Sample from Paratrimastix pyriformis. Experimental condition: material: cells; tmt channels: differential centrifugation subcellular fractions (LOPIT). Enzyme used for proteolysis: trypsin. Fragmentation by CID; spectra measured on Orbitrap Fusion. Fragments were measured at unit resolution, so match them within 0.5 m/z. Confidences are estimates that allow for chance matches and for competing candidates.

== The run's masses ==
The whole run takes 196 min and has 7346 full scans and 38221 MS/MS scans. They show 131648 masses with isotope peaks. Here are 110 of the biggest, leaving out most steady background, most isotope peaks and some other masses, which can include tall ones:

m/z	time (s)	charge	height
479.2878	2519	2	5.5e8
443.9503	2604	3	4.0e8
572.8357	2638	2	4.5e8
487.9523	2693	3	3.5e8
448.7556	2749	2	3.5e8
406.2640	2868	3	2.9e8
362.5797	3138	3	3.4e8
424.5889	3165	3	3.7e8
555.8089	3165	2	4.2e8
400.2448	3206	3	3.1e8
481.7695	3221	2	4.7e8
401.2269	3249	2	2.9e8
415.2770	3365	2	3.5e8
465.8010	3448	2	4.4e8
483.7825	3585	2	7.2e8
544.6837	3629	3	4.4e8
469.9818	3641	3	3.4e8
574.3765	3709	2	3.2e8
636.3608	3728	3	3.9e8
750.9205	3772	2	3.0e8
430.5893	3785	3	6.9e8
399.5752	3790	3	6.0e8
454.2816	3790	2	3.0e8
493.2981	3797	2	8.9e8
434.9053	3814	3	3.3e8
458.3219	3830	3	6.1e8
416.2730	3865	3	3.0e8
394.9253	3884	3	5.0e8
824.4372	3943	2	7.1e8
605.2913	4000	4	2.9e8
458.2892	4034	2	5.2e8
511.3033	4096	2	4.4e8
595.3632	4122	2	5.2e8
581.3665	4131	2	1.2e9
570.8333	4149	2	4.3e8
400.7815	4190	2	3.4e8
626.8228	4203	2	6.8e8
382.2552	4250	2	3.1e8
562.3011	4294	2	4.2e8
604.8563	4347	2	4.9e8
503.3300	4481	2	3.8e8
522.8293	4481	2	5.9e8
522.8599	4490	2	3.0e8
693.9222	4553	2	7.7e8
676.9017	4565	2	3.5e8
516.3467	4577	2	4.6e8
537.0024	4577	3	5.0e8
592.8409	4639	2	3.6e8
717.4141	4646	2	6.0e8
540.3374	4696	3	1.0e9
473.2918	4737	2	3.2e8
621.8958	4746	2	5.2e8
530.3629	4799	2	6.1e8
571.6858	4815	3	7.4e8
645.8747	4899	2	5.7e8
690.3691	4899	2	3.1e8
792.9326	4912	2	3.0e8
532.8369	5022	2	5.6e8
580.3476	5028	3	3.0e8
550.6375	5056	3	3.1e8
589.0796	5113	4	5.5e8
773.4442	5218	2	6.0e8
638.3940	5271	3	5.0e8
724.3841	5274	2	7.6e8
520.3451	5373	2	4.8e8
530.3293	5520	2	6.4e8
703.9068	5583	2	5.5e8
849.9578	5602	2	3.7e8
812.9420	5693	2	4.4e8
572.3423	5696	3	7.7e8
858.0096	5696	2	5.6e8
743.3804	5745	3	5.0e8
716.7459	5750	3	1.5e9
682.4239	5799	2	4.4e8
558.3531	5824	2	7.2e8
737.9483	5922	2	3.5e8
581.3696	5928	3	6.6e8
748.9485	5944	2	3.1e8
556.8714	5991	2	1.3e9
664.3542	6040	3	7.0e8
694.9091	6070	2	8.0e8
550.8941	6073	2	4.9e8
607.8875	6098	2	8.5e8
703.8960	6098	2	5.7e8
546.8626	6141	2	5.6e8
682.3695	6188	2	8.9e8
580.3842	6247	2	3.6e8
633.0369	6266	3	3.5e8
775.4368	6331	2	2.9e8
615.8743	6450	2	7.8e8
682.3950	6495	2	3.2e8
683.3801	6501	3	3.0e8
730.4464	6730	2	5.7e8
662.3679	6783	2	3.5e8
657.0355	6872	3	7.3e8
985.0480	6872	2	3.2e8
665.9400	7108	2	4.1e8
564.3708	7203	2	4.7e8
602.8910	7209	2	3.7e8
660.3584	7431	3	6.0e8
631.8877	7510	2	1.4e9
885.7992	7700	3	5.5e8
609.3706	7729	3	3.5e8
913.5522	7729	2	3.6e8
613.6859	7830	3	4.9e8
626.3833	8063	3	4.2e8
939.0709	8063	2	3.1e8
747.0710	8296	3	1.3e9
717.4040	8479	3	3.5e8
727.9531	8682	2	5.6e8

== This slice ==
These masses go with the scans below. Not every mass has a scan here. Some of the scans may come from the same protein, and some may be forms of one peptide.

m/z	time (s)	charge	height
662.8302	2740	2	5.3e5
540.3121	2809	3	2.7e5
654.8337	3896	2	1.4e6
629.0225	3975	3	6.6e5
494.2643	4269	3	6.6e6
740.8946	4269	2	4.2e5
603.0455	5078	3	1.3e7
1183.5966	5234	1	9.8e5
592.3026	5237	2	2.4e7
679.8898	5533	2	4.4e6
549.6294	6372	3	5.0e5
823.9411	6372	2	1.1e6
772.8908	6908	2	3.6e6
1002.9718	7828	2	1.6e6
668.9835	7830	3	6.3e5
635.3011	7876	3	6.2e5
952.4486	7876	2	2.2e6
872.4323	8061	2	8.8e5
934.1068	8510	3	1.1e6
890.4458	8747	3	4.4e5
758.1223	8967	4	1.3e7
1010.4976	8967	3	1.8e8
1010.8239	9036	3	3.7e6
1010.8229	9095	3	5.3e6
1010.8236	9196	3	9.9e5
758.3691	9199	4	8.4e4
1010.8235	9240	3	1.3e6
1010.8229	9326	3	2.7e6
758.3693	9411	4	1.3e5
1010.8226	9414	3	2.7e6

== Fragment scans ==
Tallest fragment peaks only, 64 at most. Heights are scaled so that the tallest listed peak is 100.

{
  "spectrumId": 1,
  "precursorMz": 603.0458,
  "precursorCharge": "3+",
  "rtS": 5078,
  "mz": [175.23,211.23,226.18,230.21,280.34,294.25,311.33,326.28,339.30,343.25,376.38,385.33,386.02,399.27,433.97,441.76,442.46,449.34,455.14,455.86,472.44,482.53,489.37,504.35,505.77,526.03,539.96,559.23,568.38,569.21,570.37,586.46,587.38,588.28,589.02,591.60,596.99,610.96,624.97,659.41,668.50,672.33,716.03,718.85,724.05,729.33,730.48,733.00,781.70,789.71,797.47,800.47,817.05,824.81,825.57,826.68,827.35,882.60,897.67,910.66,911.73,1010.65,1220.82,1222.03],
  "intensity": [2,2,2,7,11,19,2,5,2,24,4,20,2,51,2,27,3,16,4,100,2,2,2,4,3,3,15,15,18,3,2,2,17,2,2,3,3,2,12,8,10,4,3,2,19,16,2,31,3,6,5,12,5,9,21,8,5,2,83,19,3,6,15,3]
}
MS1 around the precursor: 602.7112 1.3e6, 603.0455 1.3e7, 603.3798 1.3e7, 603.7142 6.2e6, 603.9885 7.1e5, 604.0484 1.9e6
Ranked matches:
1) [+229.1629]-K[+229.1629]PILPAGISEPAR (near certain)
From: Sugar-phosphate:phosphate translocator (PAPYR_178, A0ABQ8UV30)
Annotated peaks:
455.86 b4^2
897.67 y9
399.27 b3^2
733.00 b10^2
343.25 y3
910.66 b4
294.25 b1^2
724.05 b10-H2O^2
568.38 b7^2
587.38 b1
449.34 y9^2
729.33 y7
559.23 y5
539.96 b6^2
1220.82 y12
800.47 y8
624.97 b8^2
280.34 y5^2
668.50 b9^2
659.41 b9-H2O^2
1010.65 y10
817.05 b12^2
326.28 y3-NH3
797.47 b3
672.33 y6
504.35 b5^2
505.77 y10^2
781.70 b11^2
911.73 b4+i
175.23 y1
610.96 y12^2
730.48 y7+i
588.28 b1+i
472.44 y4

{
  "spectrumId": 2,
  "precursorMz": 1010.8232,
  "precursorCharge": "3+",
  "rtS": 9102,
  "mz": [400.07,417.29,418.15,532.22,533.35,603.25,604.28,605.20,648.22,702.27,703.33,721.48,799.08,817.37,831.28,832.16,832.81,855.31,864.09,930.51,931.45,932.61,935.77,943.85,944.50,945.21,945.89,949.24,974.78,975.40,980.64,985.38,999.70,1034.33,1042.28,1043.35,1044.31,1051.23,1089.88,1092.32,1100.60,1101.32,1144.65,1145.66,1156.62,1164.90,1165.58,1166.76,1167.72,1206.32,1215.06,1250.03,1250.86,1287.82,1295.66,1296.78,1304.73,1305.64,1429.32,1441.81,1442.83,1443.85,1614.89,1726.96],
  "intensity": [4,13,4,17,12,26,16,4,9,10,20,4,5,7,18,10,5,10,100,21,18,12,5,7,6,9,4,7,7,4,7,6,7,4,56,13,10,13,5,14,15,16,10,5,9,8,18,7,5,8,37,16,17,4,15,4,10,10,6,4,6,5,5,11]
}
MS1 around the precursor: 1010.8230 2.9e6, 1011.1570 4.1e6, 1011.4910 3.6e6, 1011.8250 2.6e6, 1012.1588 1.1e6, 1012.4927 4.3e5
Ranked matches:
1) [+229.1629]-VC[+57.0215]TLNYGQ[+0.9840]EFGNLC[+57.0215]TIVEVADQNR (likely)
2) [+229.1629]-VC[+57.0215]TLNYGQEFGN[+0.9840]LC[+57.0215]TIVEVADQNR (long shot)
From: 60 ribosomal protein L14 (PAPYR_418, A0ABQ8UZG2)
Annotated peaks under the best match:
864.09 b13^2
1042.28 b16-H2O^2
1215.06 b19^2
603.25 y5
930.51 y8
703.33 b4
831.28 y7
532.22 y4
1250.03 b20^2
1100.60 b17^2
1295.66 b9
1051.23 b16^2
417.29 y3
1726.96 b13
1305.64 y11+i
1304.73 y11
1144.65 y10
832.16 y7+i
702.27 y6
817.37 b5
980.64 b6
943.85 b14^2
1442.83 b10
985.38 b15-H2O^2
1145.66 y10+i
1443.85 b10+i
1296.78 b9+i
418.15 y3+i

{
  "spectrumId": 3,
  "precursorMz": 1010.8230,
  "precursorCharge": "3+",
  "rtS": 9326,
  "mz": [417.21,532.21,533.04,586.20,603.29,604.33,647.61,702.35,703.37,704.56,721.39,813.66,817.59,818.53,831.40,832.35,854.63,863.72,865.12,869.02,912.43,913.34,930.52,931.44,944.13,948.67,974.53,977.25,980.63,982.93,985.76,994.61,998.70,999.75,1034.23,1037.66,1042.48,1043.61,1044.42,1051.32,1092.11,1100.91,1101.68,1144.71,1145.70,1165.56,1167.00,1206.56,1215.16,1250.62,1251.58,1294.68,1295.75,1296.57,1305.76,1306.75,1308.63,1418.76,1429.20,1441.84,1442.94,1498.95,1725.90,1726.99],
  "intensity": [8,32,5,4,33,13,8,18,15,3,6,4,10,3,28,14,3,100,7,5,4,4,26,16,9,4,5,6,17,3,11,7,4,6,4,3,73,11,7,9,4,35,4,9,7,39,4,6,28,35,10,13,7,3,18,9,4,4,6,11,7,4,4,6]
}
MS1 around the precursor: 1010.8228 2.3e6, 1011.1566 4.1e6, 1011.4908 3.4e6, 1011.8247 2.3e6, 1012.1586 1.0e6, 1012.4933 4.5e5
Ranked matches:
1) [+229.1629]-VC[+57.0215]TLNYGQEFGN[+0.9840]LC[+57.0215]TIVEVADQNR (likely)
From: 60 ribosomal protein L14 (PAPYR_418, A0ABQ8UZG2), if the peptide is right
Annotated peaks:
863.72 b13^2
1042.48 b16-H2O^2
1100.91 b17^2
603.29 y5
532.21 y4
831.40 y7
930.52 y8
702.35 y6
980.63 b6
931.44 y8+i
832.35 y7+i
1294.68 b9
604.33 y5+i
985.76 b15-H2O^2
1441.84 b10
817.59 b5
1144.71 y10
1051.32 b16^2
944.13 b14^2
417.21 y3
1145.70 y10+i
1442.94 b10+i
994.61 b15^2
1295.75 b9+i
1726.99 b13
869.02 y15^2
533.04 y4+i
912.43 y8-H2O
1498.95 b11
1037.66 b7
818.53 b5+i

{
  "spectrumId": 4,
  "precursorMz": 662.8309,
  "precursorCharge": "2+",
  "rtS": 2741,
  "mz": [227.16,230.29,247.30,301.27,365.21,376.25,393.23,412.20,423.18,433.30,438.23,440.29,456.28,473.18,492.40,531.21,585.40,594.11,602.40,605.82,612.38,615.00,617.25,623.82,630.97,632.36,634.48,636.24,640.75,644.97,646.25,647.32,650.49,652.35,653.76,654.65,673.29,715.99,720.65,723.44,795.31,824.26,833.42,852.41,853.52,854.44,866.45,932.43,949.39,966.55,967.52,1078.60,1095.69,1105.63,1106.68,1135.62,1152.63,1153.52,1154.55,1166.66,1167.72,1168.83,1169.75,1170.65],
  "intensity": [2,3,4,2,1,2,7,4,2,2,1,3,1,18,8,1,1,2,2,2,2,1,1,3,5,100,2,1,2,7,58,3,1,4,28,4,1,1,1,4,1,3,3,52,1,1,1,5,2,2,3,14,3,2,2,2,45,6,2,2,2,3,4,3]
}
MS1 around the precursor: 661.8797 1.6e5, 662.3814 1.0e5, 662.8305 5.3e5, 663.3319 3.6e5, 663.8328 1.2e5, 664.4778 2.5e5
Ranked matches:
1) [+229.1629]-AGTDVC[+57.0215]VM[+15.9949]AR (very likely)
From: RING3 protein (PAPYR_8062, A0ABQ8UEW8)
Annotated peaks:
653.76 precursor-H2O^2
492.40 y4
393.23 y3
932.43 b7
652.35 y5
833.42 b6
967.52 y8

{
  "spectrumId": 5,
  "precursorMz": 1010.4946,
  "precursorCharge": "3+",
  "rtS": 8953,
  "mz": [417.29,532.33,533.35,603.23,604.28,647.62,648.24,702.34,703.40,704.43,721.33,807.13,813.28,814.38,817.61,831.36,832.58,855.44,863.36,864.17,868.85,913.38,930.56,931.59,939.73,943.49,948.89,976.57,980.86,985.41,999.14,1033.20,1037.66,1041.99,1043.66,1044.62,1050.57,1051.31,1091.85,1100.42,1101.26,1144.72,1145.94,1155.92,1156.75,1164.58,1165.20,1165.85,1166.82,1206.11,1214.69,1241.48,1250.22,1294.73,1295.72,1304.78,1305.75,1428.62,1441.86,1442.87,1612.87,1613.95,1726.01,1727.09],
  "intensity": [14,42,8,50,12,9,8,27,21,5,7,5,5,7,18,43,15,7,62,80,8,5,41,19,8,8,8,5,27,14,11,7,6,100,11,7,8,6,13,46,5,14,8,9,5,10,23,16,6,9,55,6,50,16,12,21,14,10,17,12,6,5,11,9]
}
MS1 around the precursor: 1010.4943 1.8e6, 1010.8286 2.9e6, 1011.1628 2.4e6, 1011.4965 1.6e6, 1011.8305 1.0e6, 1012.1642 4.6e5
Ranked matches:
1) [+229.1629]-VC[+57.0215]TLNYGQEFGNLC[+57.0215]TIVEVADQNR (near certain)
From: 60 ribosomal protein L14 (PAPYR_418, A0ABQ8UZG2)
Annotated peaks:
1041.99 b16-H2O^2
863.36 b13^2
603.23 y5
1100.42 b17^2
831.36 y7
532.33 y4
930.56 y8
702.34 y6
1304.78 y11
931.59 y8+i
817.61 b5
1441.86 b10
1294.73 b9
1165.85 b8
1144.72 y10
1305.75 y11+i
417.29 y3
604.28 y5+i
1295.72 b9+i
1442.87 b10+i
1726.01 b13
1043.66 y9
1428.62 b23^2
1155.92 b18-H2O^2 or y20-NH3^2
1727.09 b13+i
533.35 y4+i
868.85 y15^2
1050.57 b16^2
943.49 b14^2
814.38 y7-NH3
1044.62 y9+i
1166.82 b8+i
1612.87 b12
1037.66 b7
807.13 b12^2
913.38 y8-NH3
1613.95 b12+i

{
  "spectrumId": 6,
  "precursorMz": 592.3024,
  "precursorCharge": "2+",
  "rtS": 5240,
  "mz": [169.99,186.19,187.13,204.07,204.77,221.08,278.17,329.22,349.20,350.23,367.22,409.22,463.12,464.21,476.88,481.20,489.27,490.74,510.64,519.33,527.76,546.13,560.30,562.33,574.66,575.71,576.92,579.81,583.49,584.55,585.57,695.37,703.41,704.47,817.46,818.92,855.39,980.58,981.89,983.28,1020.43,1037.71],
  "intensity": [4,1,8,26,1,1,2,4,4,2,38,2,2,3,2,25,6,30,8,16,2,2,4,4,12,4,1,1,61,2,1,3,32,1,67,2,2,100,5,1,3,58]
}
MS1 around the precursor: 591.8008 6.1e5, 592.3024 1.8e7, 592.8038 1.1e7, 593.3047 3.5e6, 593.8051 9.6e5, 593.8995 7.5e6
Ranked matches:
1) [+229.1629]-VC[+57.0215]TLNYGQ (near certain)
From: 60 ribosomal protein L14 (PAPYR_418, A0ABQ8UZG2)
Annotated peaks:
980.58 b6
817.46 b5
583.49 precursor-H2O^2
1037.71 b7
367.22 y3
703.41 b4
204.07 y2
481.20 y4
187.13 y2-NH3
489.27 b2
349.20 y3-H2O
329.22 b1
562.33 a3
464.21 y4-NH3
695.37 y6
1020.43 b7-NH3
463.12 y4-H2O
855.39 y7
704.47 b4+i

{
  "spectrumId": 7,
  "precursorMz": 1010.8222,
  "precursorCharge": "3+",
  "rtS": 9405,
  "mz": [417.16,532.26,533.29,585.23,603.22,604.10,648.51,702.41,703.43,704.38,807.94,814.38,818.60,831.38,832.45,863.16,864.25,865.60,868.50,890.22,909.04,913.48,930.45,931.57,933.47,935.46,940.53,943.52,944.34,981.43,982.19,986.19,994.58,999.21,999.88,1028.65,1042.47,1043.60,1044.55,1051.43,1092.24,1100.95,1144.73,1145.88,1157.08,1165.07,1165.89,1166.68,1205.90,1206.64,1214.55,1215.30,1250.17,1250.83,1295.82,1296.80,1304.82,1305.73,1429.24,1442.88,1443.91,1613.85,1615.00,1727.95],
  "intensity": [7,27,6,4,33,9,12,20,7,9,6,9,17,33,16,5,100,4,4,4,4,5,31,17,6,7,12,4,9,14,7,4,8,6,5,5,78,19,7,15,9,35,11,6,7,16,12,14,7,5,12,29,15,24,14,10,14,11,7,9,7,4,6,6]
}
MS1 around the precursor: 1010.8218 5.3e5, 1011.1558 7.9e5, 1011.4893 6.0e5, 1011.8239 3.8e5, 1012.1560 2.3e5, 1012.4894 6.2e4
Compared with scan 5, the neutral mass is about 0.98 Da heavier. Shared peaks include scan 5's y4, y5, y6, y7, y8, y10, y11 and y15^2.
Ranked matches:
1) [+229.1629]-VC[+57.0215]TLN[+0.9840]YGQEFGNLC[+57.0215]TIVEVADQNR (very likely)
From: 60 ribosomal protein L14 (PAPYR_418, A0ABQ8UZG2)
Annotated peaks:
864.25 b13^2
1042.47 b16-H2O^2
1100.95 b17^2
831.38 y7
603.22 y5
930.45 y8
532.26 y4
702.41 y6
818.60 b5
931.57 y8+i
832.45 y7+i
1051.43 b16^2
1250.17 b20^2
1304.82 y11
981.43 b6
1166.68 b8
1295.82 b9
648.51 b9^2
1214.55 b19^2
1144.73 y10
1305.73 y11+i
1296.80 b9+i
814.38 y7-NH3
944.34 b14^2
604.10 y5+i
1442.88 b10
994.58 b15^2
417.16 y3
1443.91 b10+i
533.29 y4+i
1145.88 y10+i
913.48 y8-NH3
585.23 y5-H2O
868.50 y15^2
1613.85 b12

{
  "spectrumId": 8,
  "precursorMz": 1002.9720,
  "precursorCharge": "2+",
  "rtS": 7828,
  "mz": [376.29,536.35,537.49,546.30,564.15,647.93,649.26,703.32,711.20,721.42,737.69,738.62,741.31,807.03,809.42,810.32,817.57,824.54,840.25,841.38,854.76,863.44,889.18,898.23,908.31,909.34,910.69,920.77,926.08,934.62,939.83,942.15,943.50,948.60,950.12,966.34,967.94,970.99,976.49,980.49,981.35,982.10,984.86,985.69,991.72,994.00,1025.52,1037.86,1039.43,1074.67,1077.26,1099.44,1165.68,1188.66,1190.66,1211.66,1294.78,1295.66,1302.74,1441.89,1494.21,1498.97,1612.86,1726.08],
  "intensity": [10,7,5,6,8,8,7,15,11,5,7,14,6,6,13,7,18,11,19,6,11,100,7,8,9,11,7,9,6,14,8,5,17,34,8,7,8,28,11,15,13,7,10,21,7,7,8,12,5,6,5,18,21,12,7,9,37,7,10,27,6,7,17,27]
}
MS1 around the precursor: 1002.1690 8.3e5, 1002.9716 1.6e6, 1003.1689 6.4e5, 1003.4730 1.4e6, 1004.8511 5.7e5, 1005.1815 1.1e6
Relative to scan 6, the neutral mass is about 821.34 Da heavier. The peaks in common include scan 6's b4, b5, b6 and b7. Moved by the same mass: that scan's y2 to 1025.52 (y9 here), y3 to 1188.66 (y10 here), y4 to 1302.74 (y11 here).
Ranked matches:
1) [+229.1629]-VC[+57.0215]TLNYGQEFGNLC[+57.0215]T (near certain)
From: 60 ribosomal protein L14 (PAPYR_418, A0ABQ8UZG2)
Annotated peaks:
1294.78 b9
1726.08 b13
1441.89 b10
1165.68 b8
840.25 y7
817.57 b5
1612.86 b12
980.49 b6
703.32 b4
1188.66 y10
1037.86 b7
711.20 y6
376.29 y3-NH3
1302.74 y11
1025.52 y9
564.15 y5
1498.97 b11
1295.66 b9+i
994.00 precursor-H2O^2
841.38 y7+i
546.30 y5-H2O

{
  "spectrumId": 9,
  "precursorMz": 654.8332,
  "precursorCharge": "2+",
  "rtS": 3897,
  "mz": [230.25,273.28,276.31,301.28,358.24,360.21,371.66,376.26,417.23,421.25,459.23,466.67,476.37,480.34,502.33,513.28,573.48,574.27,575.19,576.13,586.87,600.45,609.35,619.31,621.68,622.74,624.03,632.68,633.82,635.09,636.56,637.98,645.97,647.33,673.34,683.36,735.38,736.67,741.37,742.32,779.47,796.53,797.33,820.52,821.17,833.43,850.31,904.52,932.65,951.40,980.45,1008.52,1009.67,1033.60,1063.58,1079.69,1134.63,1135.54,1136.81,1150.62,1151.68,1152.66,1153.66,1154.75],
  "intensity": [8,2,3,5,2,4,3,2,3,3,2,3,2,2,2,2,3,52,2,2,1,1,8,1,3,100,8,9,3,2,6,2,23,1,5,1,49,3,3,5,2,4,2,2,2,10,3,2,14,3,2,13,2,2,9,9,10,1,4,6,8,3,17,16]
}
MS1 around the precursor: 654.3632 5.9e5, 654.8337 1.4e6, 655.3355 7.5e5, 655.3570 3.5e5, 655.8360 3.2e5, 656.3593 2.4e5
Compared with scan 4, the neutral mass is about 16.00 Da lighter. The peaks in common include scan 4's b6 and b7. Shifted by that mass: scan 4's y4 to 476.37, y8 to 951.40.
Ranked matches:
1) [+229.1629]-AGTDVC[+57.0215]VMAR (near certain)
From: RING3 protein (PAPYR_8062, A0ABQ8UEW8)
Annotated peaks:
574.27 b4
735.38 y6
645.97 precursor-H2O^2
932.65 b7
1008.52 y9
833.43 b6
1134.63 b9
1063.58 b8
301.28 b1
673.34 b5
360.21 y3-NH3
951.40 y8
273.28 a1
476.37 y4
575.19 b4+i
904.52 a7
1009.67 y9+i
358.24 b2
1135.54 b9+i

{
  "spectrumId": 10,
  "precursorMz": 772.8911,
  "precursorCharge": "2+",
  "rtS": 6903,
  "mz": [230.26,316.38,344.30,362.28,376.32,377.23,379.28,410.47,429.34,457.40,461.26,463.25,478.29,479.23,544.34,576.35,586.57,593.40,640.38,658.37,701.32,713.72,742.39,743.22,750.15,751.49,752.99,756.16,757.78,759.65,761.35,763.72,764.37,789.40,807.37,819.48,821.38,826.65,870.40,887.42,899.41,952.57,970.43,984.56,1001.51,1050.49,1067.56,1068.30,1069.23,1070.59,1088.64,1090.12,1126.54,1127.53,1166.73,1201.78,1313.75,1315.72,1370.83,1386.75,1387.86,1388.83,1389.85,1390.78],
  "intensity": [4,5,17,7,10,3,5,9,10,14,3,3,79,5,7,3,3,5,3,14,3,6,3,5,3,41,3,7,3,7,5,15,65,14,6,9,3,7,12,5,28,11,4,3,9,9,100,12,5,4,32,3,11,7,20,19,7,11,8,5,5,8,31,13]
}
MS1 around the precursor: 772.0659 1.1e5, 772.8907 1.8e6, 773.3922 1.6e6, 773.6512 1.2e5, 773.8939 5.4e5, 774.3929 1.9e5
Ranked matches:
1) [+229.1629]-NLSNMYDVFGR (near certain)
From: Pre-mRNA-splicing factor cwc2 (PAPYR_5038, A0ABQ8UKN5)
Annotated peaks:
1067.56 b7
478.29 y4
764.37 precursor-H2O^2
1088.64 y9
1166.73 b8
1201.78 y10
344.30 b1
658.37 b4
457.40 b2
789.40 b5
870.40 y7-NH3
952.57 b6
429.34 a2
1050.49 b7-NH3
1001.51 y8
1370.83 b10
1313.75 b9
362.28 y3-NH3
544.34 b3
479.23 y4+i
593.40 y5
316.38 a1
379.28 y3
887.42 y7
1070.59 y9-H2O
461.26 y4-NH3
984.56 y8-NH3
576.35 y5-NH3
640.38 b4-H2O

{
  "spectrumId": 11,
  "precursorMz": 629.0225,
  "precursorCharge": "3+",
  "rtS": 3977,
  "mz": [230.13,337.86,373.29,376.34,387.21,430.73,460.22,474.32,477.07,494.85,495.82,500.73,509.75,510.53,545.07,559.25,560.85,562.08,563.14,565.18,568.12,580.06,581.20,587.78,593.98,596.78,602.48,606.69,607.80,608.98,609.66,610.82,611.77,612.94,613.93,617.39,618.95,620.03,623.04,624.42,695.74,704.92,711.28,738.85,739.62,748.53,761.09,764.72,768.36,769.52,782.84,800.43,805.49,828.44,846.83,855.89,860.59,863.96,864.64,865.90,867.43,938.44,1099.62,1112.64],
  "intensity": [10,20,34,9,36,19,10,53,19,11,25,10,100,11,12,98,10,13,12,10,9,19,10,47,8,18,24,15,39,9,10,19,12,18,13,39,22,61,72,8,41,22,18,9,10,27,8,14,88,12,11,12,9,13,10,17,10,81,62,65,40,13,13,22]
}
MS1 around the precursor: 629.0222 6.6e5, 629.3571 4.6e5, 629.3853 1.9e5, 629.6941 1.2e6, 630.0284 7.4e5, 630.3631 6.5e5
Ranked matches:
1) [+229.1629]-K[+229.1629]SVSSAVGSFSSQR (near certain)
From: Secretory carrier membrane protein (PAPYR_207, A0ABQ8UYY1)
Annotated peaks:
509.75 b6^2
559.25 b7^2 or a1
768.36 y7
474.32 b5^2
587.78 b8^2
867.43 y8
387.21 b3^2
748.53 b11^2
704.92 b10^2
1112.64 y11
337.86 b2^2
711.28 y6
855.89 b13^2
606.69 y12^2
938.44 y9
769.52 y7+i
860.59 b4
460.22 y4-NH3
739.62 b11-H2O^2
624.42 y5

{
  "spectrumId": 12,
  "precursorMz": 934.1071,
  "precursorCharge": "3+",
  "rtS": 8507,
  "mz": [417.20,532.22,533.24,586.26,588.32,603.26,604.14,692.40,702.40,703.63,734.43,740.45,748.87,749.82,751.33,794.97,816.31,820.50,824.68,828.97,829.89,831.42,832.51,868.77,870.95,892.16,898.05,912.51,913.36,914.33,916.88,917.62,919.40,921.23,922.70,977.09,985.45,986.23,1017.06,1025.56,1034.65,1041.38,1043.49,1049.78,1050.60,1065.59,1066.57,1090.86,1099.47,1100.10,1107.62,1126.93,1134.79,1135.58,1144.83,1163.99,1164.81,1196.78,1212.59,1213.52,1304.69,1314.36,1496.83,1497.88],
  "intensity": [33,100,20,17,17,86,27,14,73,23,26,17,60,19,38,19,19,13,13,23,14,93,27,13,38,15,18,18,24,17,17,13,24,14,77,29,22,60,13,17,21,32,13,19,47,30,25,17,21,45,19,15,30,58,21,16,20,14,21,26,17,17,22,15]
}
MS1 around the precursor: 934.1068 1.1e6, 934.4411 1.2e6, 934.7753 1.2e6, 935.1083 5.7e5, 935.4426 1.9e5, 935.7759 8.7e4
Against scan 5, the neutral mass is about 229.16 Da lighter. Recurring here: that scan's y3, y4, y5, y6, y7 and y9. Moved by the same mass, divided by the ion's charge: scan 5's b5 to 588.32, b9 to 1065.59, b10 to 1212.59, b12^2 to 692.40, b13^2 to 748.87.
Ranked matches:
1) VC[+57.0215]TLNYGQEFGNLC[+57.0215]TIVEVADQNR (near certain)
From: 60 ribosomal protein L14 (PAPYR_418, A0ABQ8UZG2)
Annotated peaks:
532.22 y4
831.42 y7
603.26 y5
702.40 y6
748.87 b13^2
751.33 b6
417.20 y3
1065.59 b9
604.14 y5+i
832.51 y7+i
1066.57 b9+i
919.40 b8-NH3
828.97 b14^2
985.45 b17^2
1099.47 b19^2
1212.59 b10
533.24 y4+i
794.97 y14^2
588.32 b5
586.26 y5-NH3
1025.56 y18^2 or y9-H2O
1304.69 y11 or b23-H2O^2
1163.99 y20^2
692.40 b12^2
1043.49 y9

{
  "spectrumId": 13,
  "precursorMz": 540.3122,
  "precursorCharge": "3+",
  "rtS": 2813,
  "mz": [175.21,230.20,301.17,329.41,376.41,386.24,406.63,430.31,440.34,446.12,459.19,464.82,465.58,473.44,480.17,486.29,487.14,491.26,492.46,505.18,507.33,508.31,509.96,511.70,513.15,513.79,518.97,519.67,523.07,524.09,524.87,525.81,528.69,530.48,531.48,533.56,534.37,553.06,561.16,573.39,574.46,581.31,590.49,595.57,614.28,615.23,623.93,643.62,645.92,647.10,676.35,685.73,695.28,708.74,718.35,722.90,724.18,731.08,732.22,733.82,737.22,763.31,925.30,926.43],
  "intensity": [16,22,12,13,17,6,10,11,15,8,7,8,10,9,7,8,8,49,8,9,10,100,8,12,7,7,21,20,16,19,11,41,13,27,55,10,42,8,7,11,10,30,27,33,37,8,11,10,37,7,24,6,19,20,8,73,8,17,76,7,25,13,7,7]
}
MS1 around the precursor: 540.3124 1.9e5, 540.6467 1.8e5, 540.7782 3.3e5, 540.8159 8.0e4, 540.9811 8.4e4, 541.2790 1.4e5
Ranked matches:
1) [+229.1629]-VTPSPQSPRPPAR (likely)
From: DH domain-containing protein (PAPYR_5270, A0ABQ8UN58), if the peptide is right
Annotated peaks:
722.90 b12^2
534.37 precursor-H2O^3
614.28 b4
645.92 y12^2
595.57 y11^2
581.31 b9-H2O^2
590.49 b9^2
175.21 y1
440.34 y4
329.41 b1
301.17 a1
430.31 b2
615.23 b4+i
926.43 b7

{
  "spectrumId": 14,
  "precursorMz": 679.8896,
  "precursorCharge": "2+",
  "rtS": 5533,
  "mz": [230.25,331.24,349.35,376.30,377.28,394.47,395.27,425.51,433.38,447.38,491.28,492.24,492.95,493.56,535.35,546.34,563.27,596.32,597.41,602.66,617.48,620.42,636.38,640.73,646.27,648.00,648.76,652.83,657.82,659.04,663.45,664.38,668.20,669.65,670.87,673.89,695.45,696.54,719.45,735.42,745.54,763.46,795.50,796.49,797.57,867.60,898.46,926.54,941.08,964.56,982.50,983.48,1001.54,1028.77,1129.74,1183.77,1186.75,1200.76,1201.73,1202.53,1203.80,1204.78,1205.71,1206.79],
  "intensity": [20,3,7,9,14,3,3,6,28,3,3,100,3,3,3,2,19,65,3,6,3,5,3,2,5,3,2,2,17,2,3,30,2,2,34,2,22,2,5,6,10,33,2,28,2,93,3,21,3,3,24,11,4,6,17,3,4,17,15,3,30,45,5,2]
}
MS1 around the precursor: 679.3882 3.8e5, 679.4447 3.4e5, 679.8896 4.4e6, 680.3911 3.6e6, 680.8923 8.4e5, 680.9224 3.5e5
Ranked matches:
1) [+229.1629]-FDATVYGK[+229.1629] (near certain)
From: 60 ribosomal protein L14 (PAPYR_418, A0ABQ8UZG2)
Annotated peaks:
492.24 b2
867.60 y6
596.32 y3
670.87 precursor-H2O^2
763.46 b5
664.38 b4
433.38 y2
796.49 y5
982.50 y7
695.45 y4
926.54 b6
563.27 b3
377.28 b1
745.54 b5-H2O
376.30 y1
349.35 a1
735.42 a5
646.27 b4-H2O
597.41 y3+i
636.38 a4
535.35 a3
964.56 y7-H2O
797.57 y5+i
696.54 y4+i
546.34 b3-NH3

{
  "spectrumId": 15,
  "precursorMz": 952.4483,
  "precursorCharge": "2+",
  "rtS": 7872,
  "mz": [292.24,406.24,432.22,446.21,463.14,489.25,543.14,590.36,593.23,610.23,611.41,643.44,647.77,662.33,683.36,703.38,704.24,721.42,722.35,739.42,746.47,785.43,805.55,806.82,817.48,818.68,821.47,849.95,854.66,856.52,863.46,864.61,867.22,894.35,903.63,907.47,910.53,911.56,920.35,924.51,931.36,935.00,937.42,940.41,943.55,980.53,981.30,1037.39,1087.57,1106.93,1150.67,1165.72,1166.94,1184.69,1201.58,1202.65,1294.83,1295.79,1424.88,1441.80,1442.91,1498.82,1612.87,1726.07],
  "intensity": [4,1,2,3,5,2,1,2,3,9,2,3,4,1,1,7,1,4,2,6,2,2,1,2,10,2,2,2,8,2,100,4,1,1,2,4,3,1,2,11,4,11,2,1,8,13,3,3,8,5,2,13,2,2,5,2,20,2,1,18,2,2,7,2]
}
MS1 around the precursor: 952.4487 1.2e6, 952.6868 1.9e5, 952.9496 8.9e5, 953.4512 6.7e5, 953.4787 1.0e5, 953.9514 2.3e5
Against scan 8, the neutral mass is about 101.05 Da lighter. The peaks in common include scan 8's b4, b5, b6, b8, b9, b10, b11 and b12. Moved by the same mass: scan 8's y6 to 610.23 (y5 here), y7 to 739.42 (y6 here), y9 to 924.51 (y8 here), y10 to 1087.57 (y9 here), y11 to 1201.58 (y10 here).
Ranked matches:
1) [+229.1629]-VC[+57.0215]TLNYGQEFGNLC[+57.0215] (near certain)
From: 60 ribosomal protein L14 (PAPYR_418, A0ABQ8UZG2)
Annotated peaks:
1294.83 b9
1441.80 b10
980.53 b6
1165.72 b8
924.51 y8
817.48 b5
610.23 y5
943.55 precursor-H2O^2
1087.57 y9
703.38 b4
1612.87 b12
739.42 y6
1201.58 y10
907.47 y8-NH3
721.42 y6-H2O
292.24 y2
446.21 y4-NH3
590.36 b3
1498.82 b11
611.41 y5+i
1295.79 b9+i
1202.65 y10+i
1442.91 b10+i
406.24 y3
704.24 b4+i

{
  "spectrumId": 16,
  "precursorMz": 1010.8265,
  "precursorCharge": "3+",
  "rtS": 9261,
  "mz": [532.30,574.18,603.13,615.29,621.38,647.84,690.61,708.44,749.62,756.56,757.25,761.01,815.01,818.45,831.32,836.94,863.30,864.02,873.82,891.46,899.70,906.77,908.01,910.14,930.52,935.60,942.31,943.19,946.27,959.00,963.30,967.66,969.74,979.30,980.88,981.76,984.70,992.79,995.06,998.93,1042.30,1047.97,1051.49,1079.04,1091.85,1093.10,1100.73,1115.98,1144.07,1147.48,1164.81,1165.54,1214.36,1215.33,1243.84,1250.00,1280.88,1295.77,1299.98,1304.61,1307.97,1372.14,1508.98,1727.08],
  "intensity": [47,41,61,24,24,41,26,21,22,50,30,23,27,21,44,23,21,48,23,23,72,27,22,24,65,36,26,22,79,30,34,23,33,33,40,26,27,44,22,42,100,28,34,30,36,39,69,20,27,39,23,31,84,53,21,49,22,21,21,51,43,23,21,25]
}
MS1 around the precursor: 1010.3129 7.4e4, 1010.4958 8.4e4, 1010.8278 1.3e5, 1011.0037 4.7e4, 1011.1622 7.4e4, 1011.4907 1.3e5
Ranked matches:
1) [+229.1629]-VC[+57.0215]TLNYGQEFGNLC[+57.0215]TIVEVADQNR as its M+1 isotope (toss-up)
2) [+229.1629]-VC[+57.0215]TLNYGQEFGN[+0.9840]LC[+57.0215]TIVEVADQNR (long shot)
3) [+229.1629]-VC[+57.0215]TLN[+0.9840]YGQEFGNLC[+57.0215]TIVEVADQNR (long shot)
From: 60 ribosomal protein L14 (PAPYR_418, A0ABQ8UZG2)
Annotated peaks under the best match:
1214.36 b19^2
930.52 y8
603.13 y5
1304.61 y11
1250.00 b20^2
532.30 y4
831.32 y7
1165.54 b8
1164.81 b18^2
863.30 b13^2

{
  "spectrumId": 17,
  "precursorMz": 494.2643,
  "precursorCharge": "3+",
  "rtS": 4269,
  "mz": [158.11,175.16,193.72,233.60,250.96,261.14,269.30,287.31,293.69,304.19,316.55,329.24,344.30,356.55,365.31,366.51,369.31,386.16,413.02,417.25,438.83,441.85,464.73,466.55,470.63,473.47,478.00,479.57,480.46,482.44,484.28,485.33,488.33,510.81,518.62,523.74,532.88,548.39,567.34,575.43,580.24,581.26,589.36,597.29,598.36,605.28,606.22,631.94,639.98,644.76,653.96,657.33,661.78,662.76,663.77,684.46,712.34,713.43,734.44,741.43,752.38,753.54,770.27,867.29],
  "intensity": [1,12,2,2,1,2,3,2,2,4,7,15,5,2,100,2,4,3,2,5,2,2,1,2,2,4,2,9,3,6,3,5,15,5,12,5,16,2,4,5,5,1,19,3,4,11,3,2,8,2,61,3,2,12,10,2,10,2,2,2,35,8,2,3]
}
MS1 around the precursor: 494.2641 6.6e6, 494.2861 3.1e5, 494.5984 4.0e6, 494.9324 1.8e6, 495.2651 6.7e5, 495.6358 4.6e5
Ranked matches:
1) [+229.1629]-RPMDFSTIER (near certain)
From: RING3 protein (PAPYR_8062, A0ABQ8UEW8)
Annotated peaks:
365.31 b4^2
653.96 b9^2
752.38 y6
589.36 b8^2
532.88 b7^2
488.33 precursor-H2O^3
175.16 y1
605.28 y5
712.34 b4-NH3
753.54 y6+i
482.44 b6^2
417.25 y3
304.19 y2
597.29 b3-NH3
606.22 y5+i
193.72 b1^2
713.43 b4-NH3+i
438.83 b5^2

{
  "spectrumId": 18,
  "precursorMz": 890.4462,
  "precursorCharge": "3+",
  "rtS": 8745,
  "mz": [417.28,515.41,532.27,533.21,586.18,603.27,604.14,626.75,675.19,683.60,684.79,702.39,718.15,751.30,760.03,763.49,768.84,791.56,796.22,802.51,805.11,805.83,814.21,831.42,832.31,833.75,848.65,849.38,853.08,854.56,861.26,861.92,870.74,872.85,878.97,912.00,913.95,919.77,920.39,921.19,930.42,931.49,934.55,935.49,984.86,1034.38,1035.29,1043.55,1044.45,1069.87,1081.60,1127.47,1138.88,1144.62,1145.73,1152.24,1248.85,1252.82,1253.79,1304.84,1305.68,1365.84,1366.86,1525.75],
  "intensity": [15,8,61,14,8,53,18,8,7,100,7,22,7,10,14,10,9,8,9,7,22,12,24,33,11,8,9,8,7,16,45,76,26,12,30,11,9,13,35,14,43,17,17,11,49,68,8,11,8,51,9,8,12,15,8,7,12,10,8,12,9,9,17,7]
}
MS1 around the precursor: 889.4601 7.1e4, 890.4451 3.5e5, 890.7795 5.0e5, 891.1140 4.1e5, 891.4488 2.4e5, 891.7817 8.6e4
Compared with scan 12, this peptide measures about 130.98 Da lighter. The peaks in common include that scan's y3, y4, y5, y6, y7 and y9. Shifted by that mass, divided by the ion's charge: that scan's b9 to 934.55 (b6 here), b10 to 1081.60 (b7 here), b13^2 to 683.60 (b10^2 here), b14^2 to 763.49 (b11^2 here), b17^2 to 920.39 (b14^2 here).
Ranked matches:
1) [+229.1629]-LNYGQEFGNLC[+57.0215]TIVEVADQNR (near certain)
From: 60 ribosomal protein L14 (PAPYR_418, A0ABQ8UZG2)
Annotated peaks:
683.60 b10^2
1034.38 b16^2
532.27 y4
603.27 y5
1069.87 b17^2
984.86 b15^2
930.42 y8
920.39 b14^2
831.42 y7
870.74 b13^2
814.21 b12^2
805.11 b12-H2O^2
702.39 y6
604.14 y5+i
934.55 b6
931.49 y8+i
417.28 y3
1144.62 y10
533.21 y4+i
935.49 b6+i
1043.55 y9
832.31 y7+i
763.49 b11^2
1081.60 b7
1365.84 b10
1145.73 y10+i
1044.45 y9+i
1525.75 b11

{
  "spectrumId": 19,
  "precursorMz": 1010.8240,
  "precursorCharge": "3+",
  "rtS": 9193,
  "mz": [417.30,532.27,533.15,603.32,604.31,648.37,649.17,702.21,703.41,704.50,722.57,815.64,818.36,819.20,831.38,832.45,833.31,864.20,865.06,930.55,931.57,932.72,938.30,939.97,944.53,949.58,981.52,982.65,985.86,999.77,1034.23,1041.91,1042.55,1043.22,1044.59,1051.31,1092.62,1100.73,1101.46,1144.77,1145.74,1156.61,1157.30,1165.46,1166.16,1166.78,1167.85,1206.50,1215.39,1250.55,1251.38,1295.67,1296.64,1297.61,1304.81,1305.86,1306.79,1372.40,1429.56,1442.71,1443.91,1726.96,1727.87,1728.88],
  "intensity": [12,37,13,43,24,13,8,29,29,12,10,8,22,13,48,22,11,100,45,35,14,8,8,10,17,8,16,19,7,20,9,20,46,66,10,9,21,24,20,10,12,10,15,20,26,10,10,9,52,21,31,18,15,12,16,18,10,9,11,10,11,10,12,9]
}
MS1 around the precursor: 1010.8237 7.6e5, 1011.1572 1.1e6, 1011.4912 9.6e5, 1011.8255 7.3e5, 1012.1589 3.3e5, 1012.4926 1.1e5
The same precursor as scan 7, but 4 min earlier. Shared peaks include that scan's y3, y4, y5, y6, y7, y8, y10 and y11.
Ranked matches:
1) [+229.1629]-VC[+57.0215]TLN[+0.9840]YGQEFGNLC[+57.0215]TIVEVADQNR (very likely)
From: 60 ribosomal protein L14 (PAPYR_418, A0ABQ8UZG2)
Annotated peaks:
864.20 b13^2
1043.22 y9
831.38 y7
603.32 y5
532.27 y4
930.55 y8
703.41 b4
702.21 y6
1100.73 b17^2
832.45 y7+i
818.36 b5
1250.55 b20^2
1165.46 b18^2
1295.67 b9
1304.81 y11
981.52 b6
1296.64 b9+i
931.57 y8+i
533.15 y4+i
819.20 b5+i
1727.87 b13+i
417.30 y3
704.50 b4+i
1726.96 b13
1144.77 y10
1442.71 b10
1051.31 b16^2

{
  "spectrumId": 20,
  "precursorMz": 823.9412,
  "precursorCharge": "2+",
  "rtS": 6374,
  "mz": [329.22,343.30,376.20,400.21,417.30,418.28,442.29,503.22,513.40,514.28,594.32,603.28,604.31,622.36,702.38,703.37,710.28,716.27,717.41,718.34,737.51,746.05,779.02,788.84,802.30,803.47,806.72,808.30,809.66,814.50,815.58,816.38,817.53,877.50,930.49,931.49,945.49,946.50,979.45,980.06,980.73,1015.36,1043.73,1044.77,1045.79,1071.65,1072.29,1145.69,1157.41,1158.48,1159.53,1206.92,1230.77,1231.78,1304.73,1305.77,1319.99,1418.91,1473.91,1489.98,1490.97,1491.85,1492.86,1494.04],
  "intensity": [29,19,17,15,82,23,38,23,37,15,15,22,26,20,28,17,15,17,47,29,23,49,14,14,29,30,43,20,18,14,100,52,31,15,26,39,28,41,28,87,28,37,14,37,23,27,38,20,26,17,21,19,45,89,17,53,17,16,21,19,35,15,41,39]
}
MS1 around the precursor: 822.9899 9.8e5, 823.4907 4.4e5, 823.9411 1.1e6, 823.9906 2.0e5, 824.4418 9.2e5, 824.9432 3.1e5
Relative to scan 18, this peptide measures about 1022.45 Da lighter. Shared peaks include that scan's y3, y5, y6, y8 and y9. Shifted by that mass: that scan's b10 to 343.30 (b1 here), b11 to 503.22 (b2 here).
Ranked matches:
1) [+229.1629]-LC[+57.0215]TIVEVADQNR (near certain)
From: 60 ribosomal protein L14 (PAPYR_418, A0ABQ8UZG2)
Annotated peaks:
417.30 y3
717.41 b4
1230.77 b9
1044.77 b7
718.34 b4+i
945.49 b6
702.38 y6
930.49 y8
604.31 b3
1045.79 b7+i
418.28 y3+i
503.22 b2
603.28 y5
343.30 b1
1304.73 y11
400.21 y3-NH3
1043.73 y9

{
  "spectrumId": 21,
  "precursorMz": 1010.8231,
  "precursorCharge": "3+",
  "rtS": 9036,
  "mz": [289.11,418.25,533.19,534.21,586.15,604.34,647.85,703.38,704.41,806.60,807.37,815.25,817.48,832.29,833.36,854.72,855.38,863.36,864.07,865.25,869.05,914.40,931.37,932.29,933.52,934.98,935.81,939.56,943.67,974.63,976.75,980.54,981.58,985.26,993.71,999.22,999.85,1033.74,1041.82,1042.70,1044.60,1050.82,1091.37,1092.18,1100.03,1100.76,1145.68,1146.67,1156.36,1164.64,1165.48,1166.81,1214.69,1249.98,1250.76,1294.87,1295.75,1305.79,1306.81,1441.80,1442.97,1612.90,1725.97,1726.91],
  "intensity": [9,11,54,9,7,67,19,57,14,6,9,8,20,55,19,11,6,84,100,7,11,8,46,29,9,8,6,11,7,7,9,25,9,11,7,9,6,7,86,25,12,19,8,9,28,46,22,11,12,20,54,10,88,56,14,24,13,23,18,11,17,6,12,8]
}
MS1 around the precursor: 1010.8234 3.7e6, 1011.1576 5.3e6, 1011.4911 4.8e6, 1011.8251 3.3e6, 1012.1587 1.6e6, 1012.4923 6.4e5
Relative to scan 5, the neutral mass is about 0.99 Da heavier. Shared peaks include that scan's b12, b12^2, b13, b13^2, b14^2, b16^2, b17^2 and y15^2.
Ranked matches:
1) [+229.1629]-VC[+57.0215]TLNYGQEFGNLC[+57.0215]TIVEVADQ[+0.9840]NR (toss-up)
2) [+229.1629]-VC[+57.0215]TLNYGQEFGNLC[+57.0215]TIVEVADQN[+0.9840]R (toss-up)
From: 60 ribosomal protein L14 (PAPYR_418, A0ABQ8UZG2)
Annotated peaks under the best match:
1041.82 b16-H2O^2
863.36 b13^2
604.34 y5
703.38 y6 or b4
1249.98 b20^2
832.29 y7
533.19 y4
1165.48 b8
931.37 y8
932.29 y8+i
1100.03 b17^2
980.54 b6
1294.87 b9
1305.79 y11
1145.68 y10
817.48 b5
1164.64 y20^2 or b18^2
647.85 b9^2
1050.82 b16^2
833.36 y7+i
1306.81 y11+i
1295.75 b9+i
1725.97 b13
1044.60 y9
1441.80 b10
869.05 y15^2
418.25 y3
985.26 b15-H2O^2
854.72 b13-H2O^2
1146.67 y10+i
807.37 b12^2
981.58 b6+i
534.21 y4+i
289.11 y2
1726.91 b13+i
914.40 y8-NH3
943.67 b14^2
586.15 y5-H2O
1612.90 b12

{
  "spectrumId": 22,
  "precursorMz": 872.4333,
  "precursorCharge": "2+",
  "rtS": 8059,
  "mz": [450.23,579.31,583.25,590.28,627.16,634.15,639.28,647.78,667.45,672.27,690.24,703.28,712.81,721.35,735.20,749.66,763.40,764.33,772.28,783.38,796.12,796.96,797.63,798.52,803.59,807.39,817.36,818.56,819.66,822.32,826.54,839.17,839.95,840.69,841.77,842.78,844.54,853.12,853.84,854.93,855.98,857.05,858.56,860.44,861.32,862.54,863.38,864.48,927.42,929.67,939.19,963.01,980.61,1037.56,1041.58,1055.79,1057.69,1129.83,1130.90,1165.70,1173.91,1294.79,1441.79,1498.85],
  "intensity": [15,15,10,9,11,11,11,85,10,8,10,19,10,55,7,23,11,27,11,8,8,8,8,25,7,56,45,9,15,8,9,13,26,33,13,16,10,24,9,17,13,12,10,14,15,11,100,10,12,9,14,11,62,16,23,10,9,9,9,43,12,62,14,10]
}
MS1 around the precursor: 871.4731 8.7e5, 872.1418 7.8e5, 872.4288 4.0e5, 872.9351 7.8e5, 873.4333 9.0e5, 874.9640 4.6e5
Compared with scan 15, this peptide measures about 160.03 Da lighter. The peaks in common include scan 15's b3, b4, b5, b6, b8, b9, b10 and b11. Shifted by that mass: that scan's y5 to 450.23 (y4 here), y6 to 579.31 (y5 here), y8 to 764.33 (y7 here), y9 to 927.42 (y8 here), y10 to 1041.58 (y9 here).
Ranked matches:
1) [+229.1629]-VC[+57.0215]TLNYGQEFGNL (near certain)
From: 60 ribosomal protein L14 (PAPYR_418, A0ABQ8UZG2)
Annotated peaks:
863.38 precursor-H2O^2
1294.79 b9
980.61 b6
817.36 b5
1165.70 b8
764.33 y7
1041.58 y9
703.28 b4
1037.56 b7
579.31 y5
450.23 y4
1441.79 b10
927.42 y8
1498.85 b11
590.28 b3

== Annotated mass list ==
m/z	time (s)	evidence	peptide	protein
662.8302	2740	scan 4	[+229.1629]-AGTDVC[+57.0215]VM[+15.9949]AR	RING3 protein (A0ABQ8UEW8)
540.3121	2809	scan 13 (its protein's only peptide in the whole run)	[+229.1629]-VTPSPQSPRPPAR (uncertain)	DH domain-containing protein (A0ABQ8UN58), if the peptide is right (rests on one peptide)
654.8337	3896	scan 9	[+229.1629]-AGTDVC[+57.0215]VMAR	RING3 protein (A0ABQ8UEW8)
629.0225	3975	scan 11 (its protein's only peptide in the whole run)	[+229.1629]-K[+229.1629]SVSSAVGSFSSQR	Secretory carrier membrane protein (A0ABQ8UYY1) (rests on one peptide)
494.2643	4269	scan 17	[+229.1629]-RPMDFSTIER	RING3 protein (A0ABQ8UEW8)
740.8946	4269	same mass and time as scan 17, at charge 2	[+229.1629]-RPMDFSTIER	RING3 protein (A0ABQ8UEW8)
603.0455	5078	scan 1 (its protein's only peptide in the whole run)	[+229.1629]-K[+229.1629]PILPAGISEPAR	Sugar-phosphate:phosphate translocator (A0ABQ8UV30) (rests on one peptide)
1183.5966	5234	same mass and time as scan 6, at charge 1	[+229.1629]-VC[+57.0215]TLNYGQ	60 ribosomal protein L14 (A0ABQ8UZG2)
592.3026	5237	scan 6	[+229.1629]-VC[+57.0215]TLNYGQ	60 ribosomal protein L14 (A0ABQ8UZG2)
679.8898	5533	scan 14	[+229.1629]-FDATVYGK[+229.1629]	60 ribosomal protein L14 (A0ABQ8UZG2)
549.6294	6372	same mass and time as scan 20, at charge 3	[+229.1629]-LC[+57.0215]TIVEVADQNR	60 ribosomal protein L14 (A0ABQ8UZG2)
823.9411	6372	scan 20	[+229.1629]-LC[+57.0215]TIVEVADQNR	60 ribosomal protein L14 (A0ABQ8UZG2)
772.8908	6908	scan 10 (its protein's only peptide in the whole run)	[+229.1629]-NLSNMYDVFGR	Pre-mRNA-splicing factor cwc2 (A0ABQ8UKN5) (rests on one peptide)
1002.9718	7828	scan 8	[+229.1629]-VC[+57.0215]TLNYGQEFGNLC[+57.0215]T	60 ribosomal protein L14 (A0ABQ8UZG2)
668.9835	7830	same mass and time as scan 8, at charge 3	[+229.1629]-VC[+57.0215]TLNYGQEFGNLC[+57.0215]T	60 ribosomal protein L14 (A0ABQ8UZG2)
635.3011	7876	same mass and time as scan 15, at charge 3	[+229.1629]-VC[+57.0215]TLNYGQEFGNLC[+57.0215]	60 ribosomal protein L14 (A0ABQ8UZG2)
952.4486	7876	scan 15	[+229.1629]-VC[+57.0215]TLNYGQEFGNLC[+57.0215]	60 ribosomal protein L14 (A0ABQ8UZG2)
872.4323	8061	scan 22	[+229.1629]-VC[+57.0215]TLNYGQEFGNL	60 ribosomal protein L14 (A0ABQ8UZG2)
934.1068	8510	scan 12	VC[+57.0215]TLNYGQEFGNLC[+57.0215]TIVEVADQNR	60 ribosomal protein L14 (A0ABQ8UZG2)
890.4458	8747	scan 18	[+229.1629]-LNYGQEFGNLC[+57.0215]TIVEVADQNR	60 ribosomal protein L14 (A0ABQ8UZG2)
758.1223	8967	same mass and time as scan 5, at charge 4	[+229.1629]-VC[+57.0215]TLNYGQEFGNLC[+57.0215]TIVEVADQNR	60 ribosomal protein L14 (A0ABQ8UZG2)
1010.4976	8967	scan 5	[+229.1629]-VC[+57.0215]TLNYGQEFGNLC[+57.0215]TIVEVADQNR	60 ribosomal protein L14 (A0ABQ8UZG2)
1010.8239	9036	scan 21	[+229.1629]-VC[+57.0215]TLNYGQEFGNLC[+57.0215]TIVEVADQ[+0.9840]NR (site uncertain)	60 ribosomal protein L14 (A0ABQ8UZG2)
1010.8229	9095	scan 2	[+229.1629]-VC[+57.0215]TLNYGQ[+0.9840]EFGNLC[+57.0215]TIVEVADQNR (site uncertain)	60 ribosomal protein L14 (A0ABQ8UZG2)
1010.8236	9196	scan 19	[+229.1629]-VC[+57.0215]TLN[+0.9840]YGQEFGNLC[+57.0215]TIVEVADQNR	60 ribosomal protein L14 (A0ABQ8UZG2)
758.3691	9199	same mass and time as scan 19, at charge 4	[+229.1629]-VC[+57.0215]TLN[+0.9840]YGQEFGNLC[+57.0215]TIVEVADQNR	60 ribosomal protein L14 (A0ABQ8UZG2)
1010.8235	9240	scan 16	[+229.1629]-VC[+57.0215]TLNYGQEFGNLC[+57.0215]TIVEVADQNR as its M+1 isotope (modification uncertain)	60 ribosomal protein L14 (A0ABQ8UZG2)
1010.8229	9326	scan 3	[+229.1629]-VC[+57.0215]TLNYGQEFGN[+0.9840]LC[+57.0215]TIVEVADQNR (uncertain)	60 ribosomal protein L14 (A0ABQ8UZG2), if the peptide is right
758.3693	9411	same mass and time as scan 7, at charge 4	[+229.1629]-VC[+57.0215]TLN[+0.9840]YGQEFGNLC[+57.0215]TIVEVADQNR	60 ribosomal protein L14 (A0ABQ8UZG2)
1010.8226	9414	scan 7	[+229.1629]-VC[+57.0215]TLN[+0.9840]YGQEFGNLC[+57.0215]TIVEVADQNR	60 ribosomal protein L14 (A0ABQ8UZG2)

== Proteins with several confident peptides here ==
- Scans 2, 5, 6, 7, 8, 12, 14, 15, 16, 18, 19, 20, 21 and 22: 8 peptides of 60 ribosomal protein L14 (PAPYR_418, A0ABQ8UZG2). These scans cover residues 12-35 and 84-91 of its 123 residues. Scan 3 may belong here too.
- Scans 4, 9 and 17: 2 peptides of RING3 protein (PAPYR_8062, A0ABQ8UEW8). These scans cover residues 75-84 and 114-123 of its 533 residues.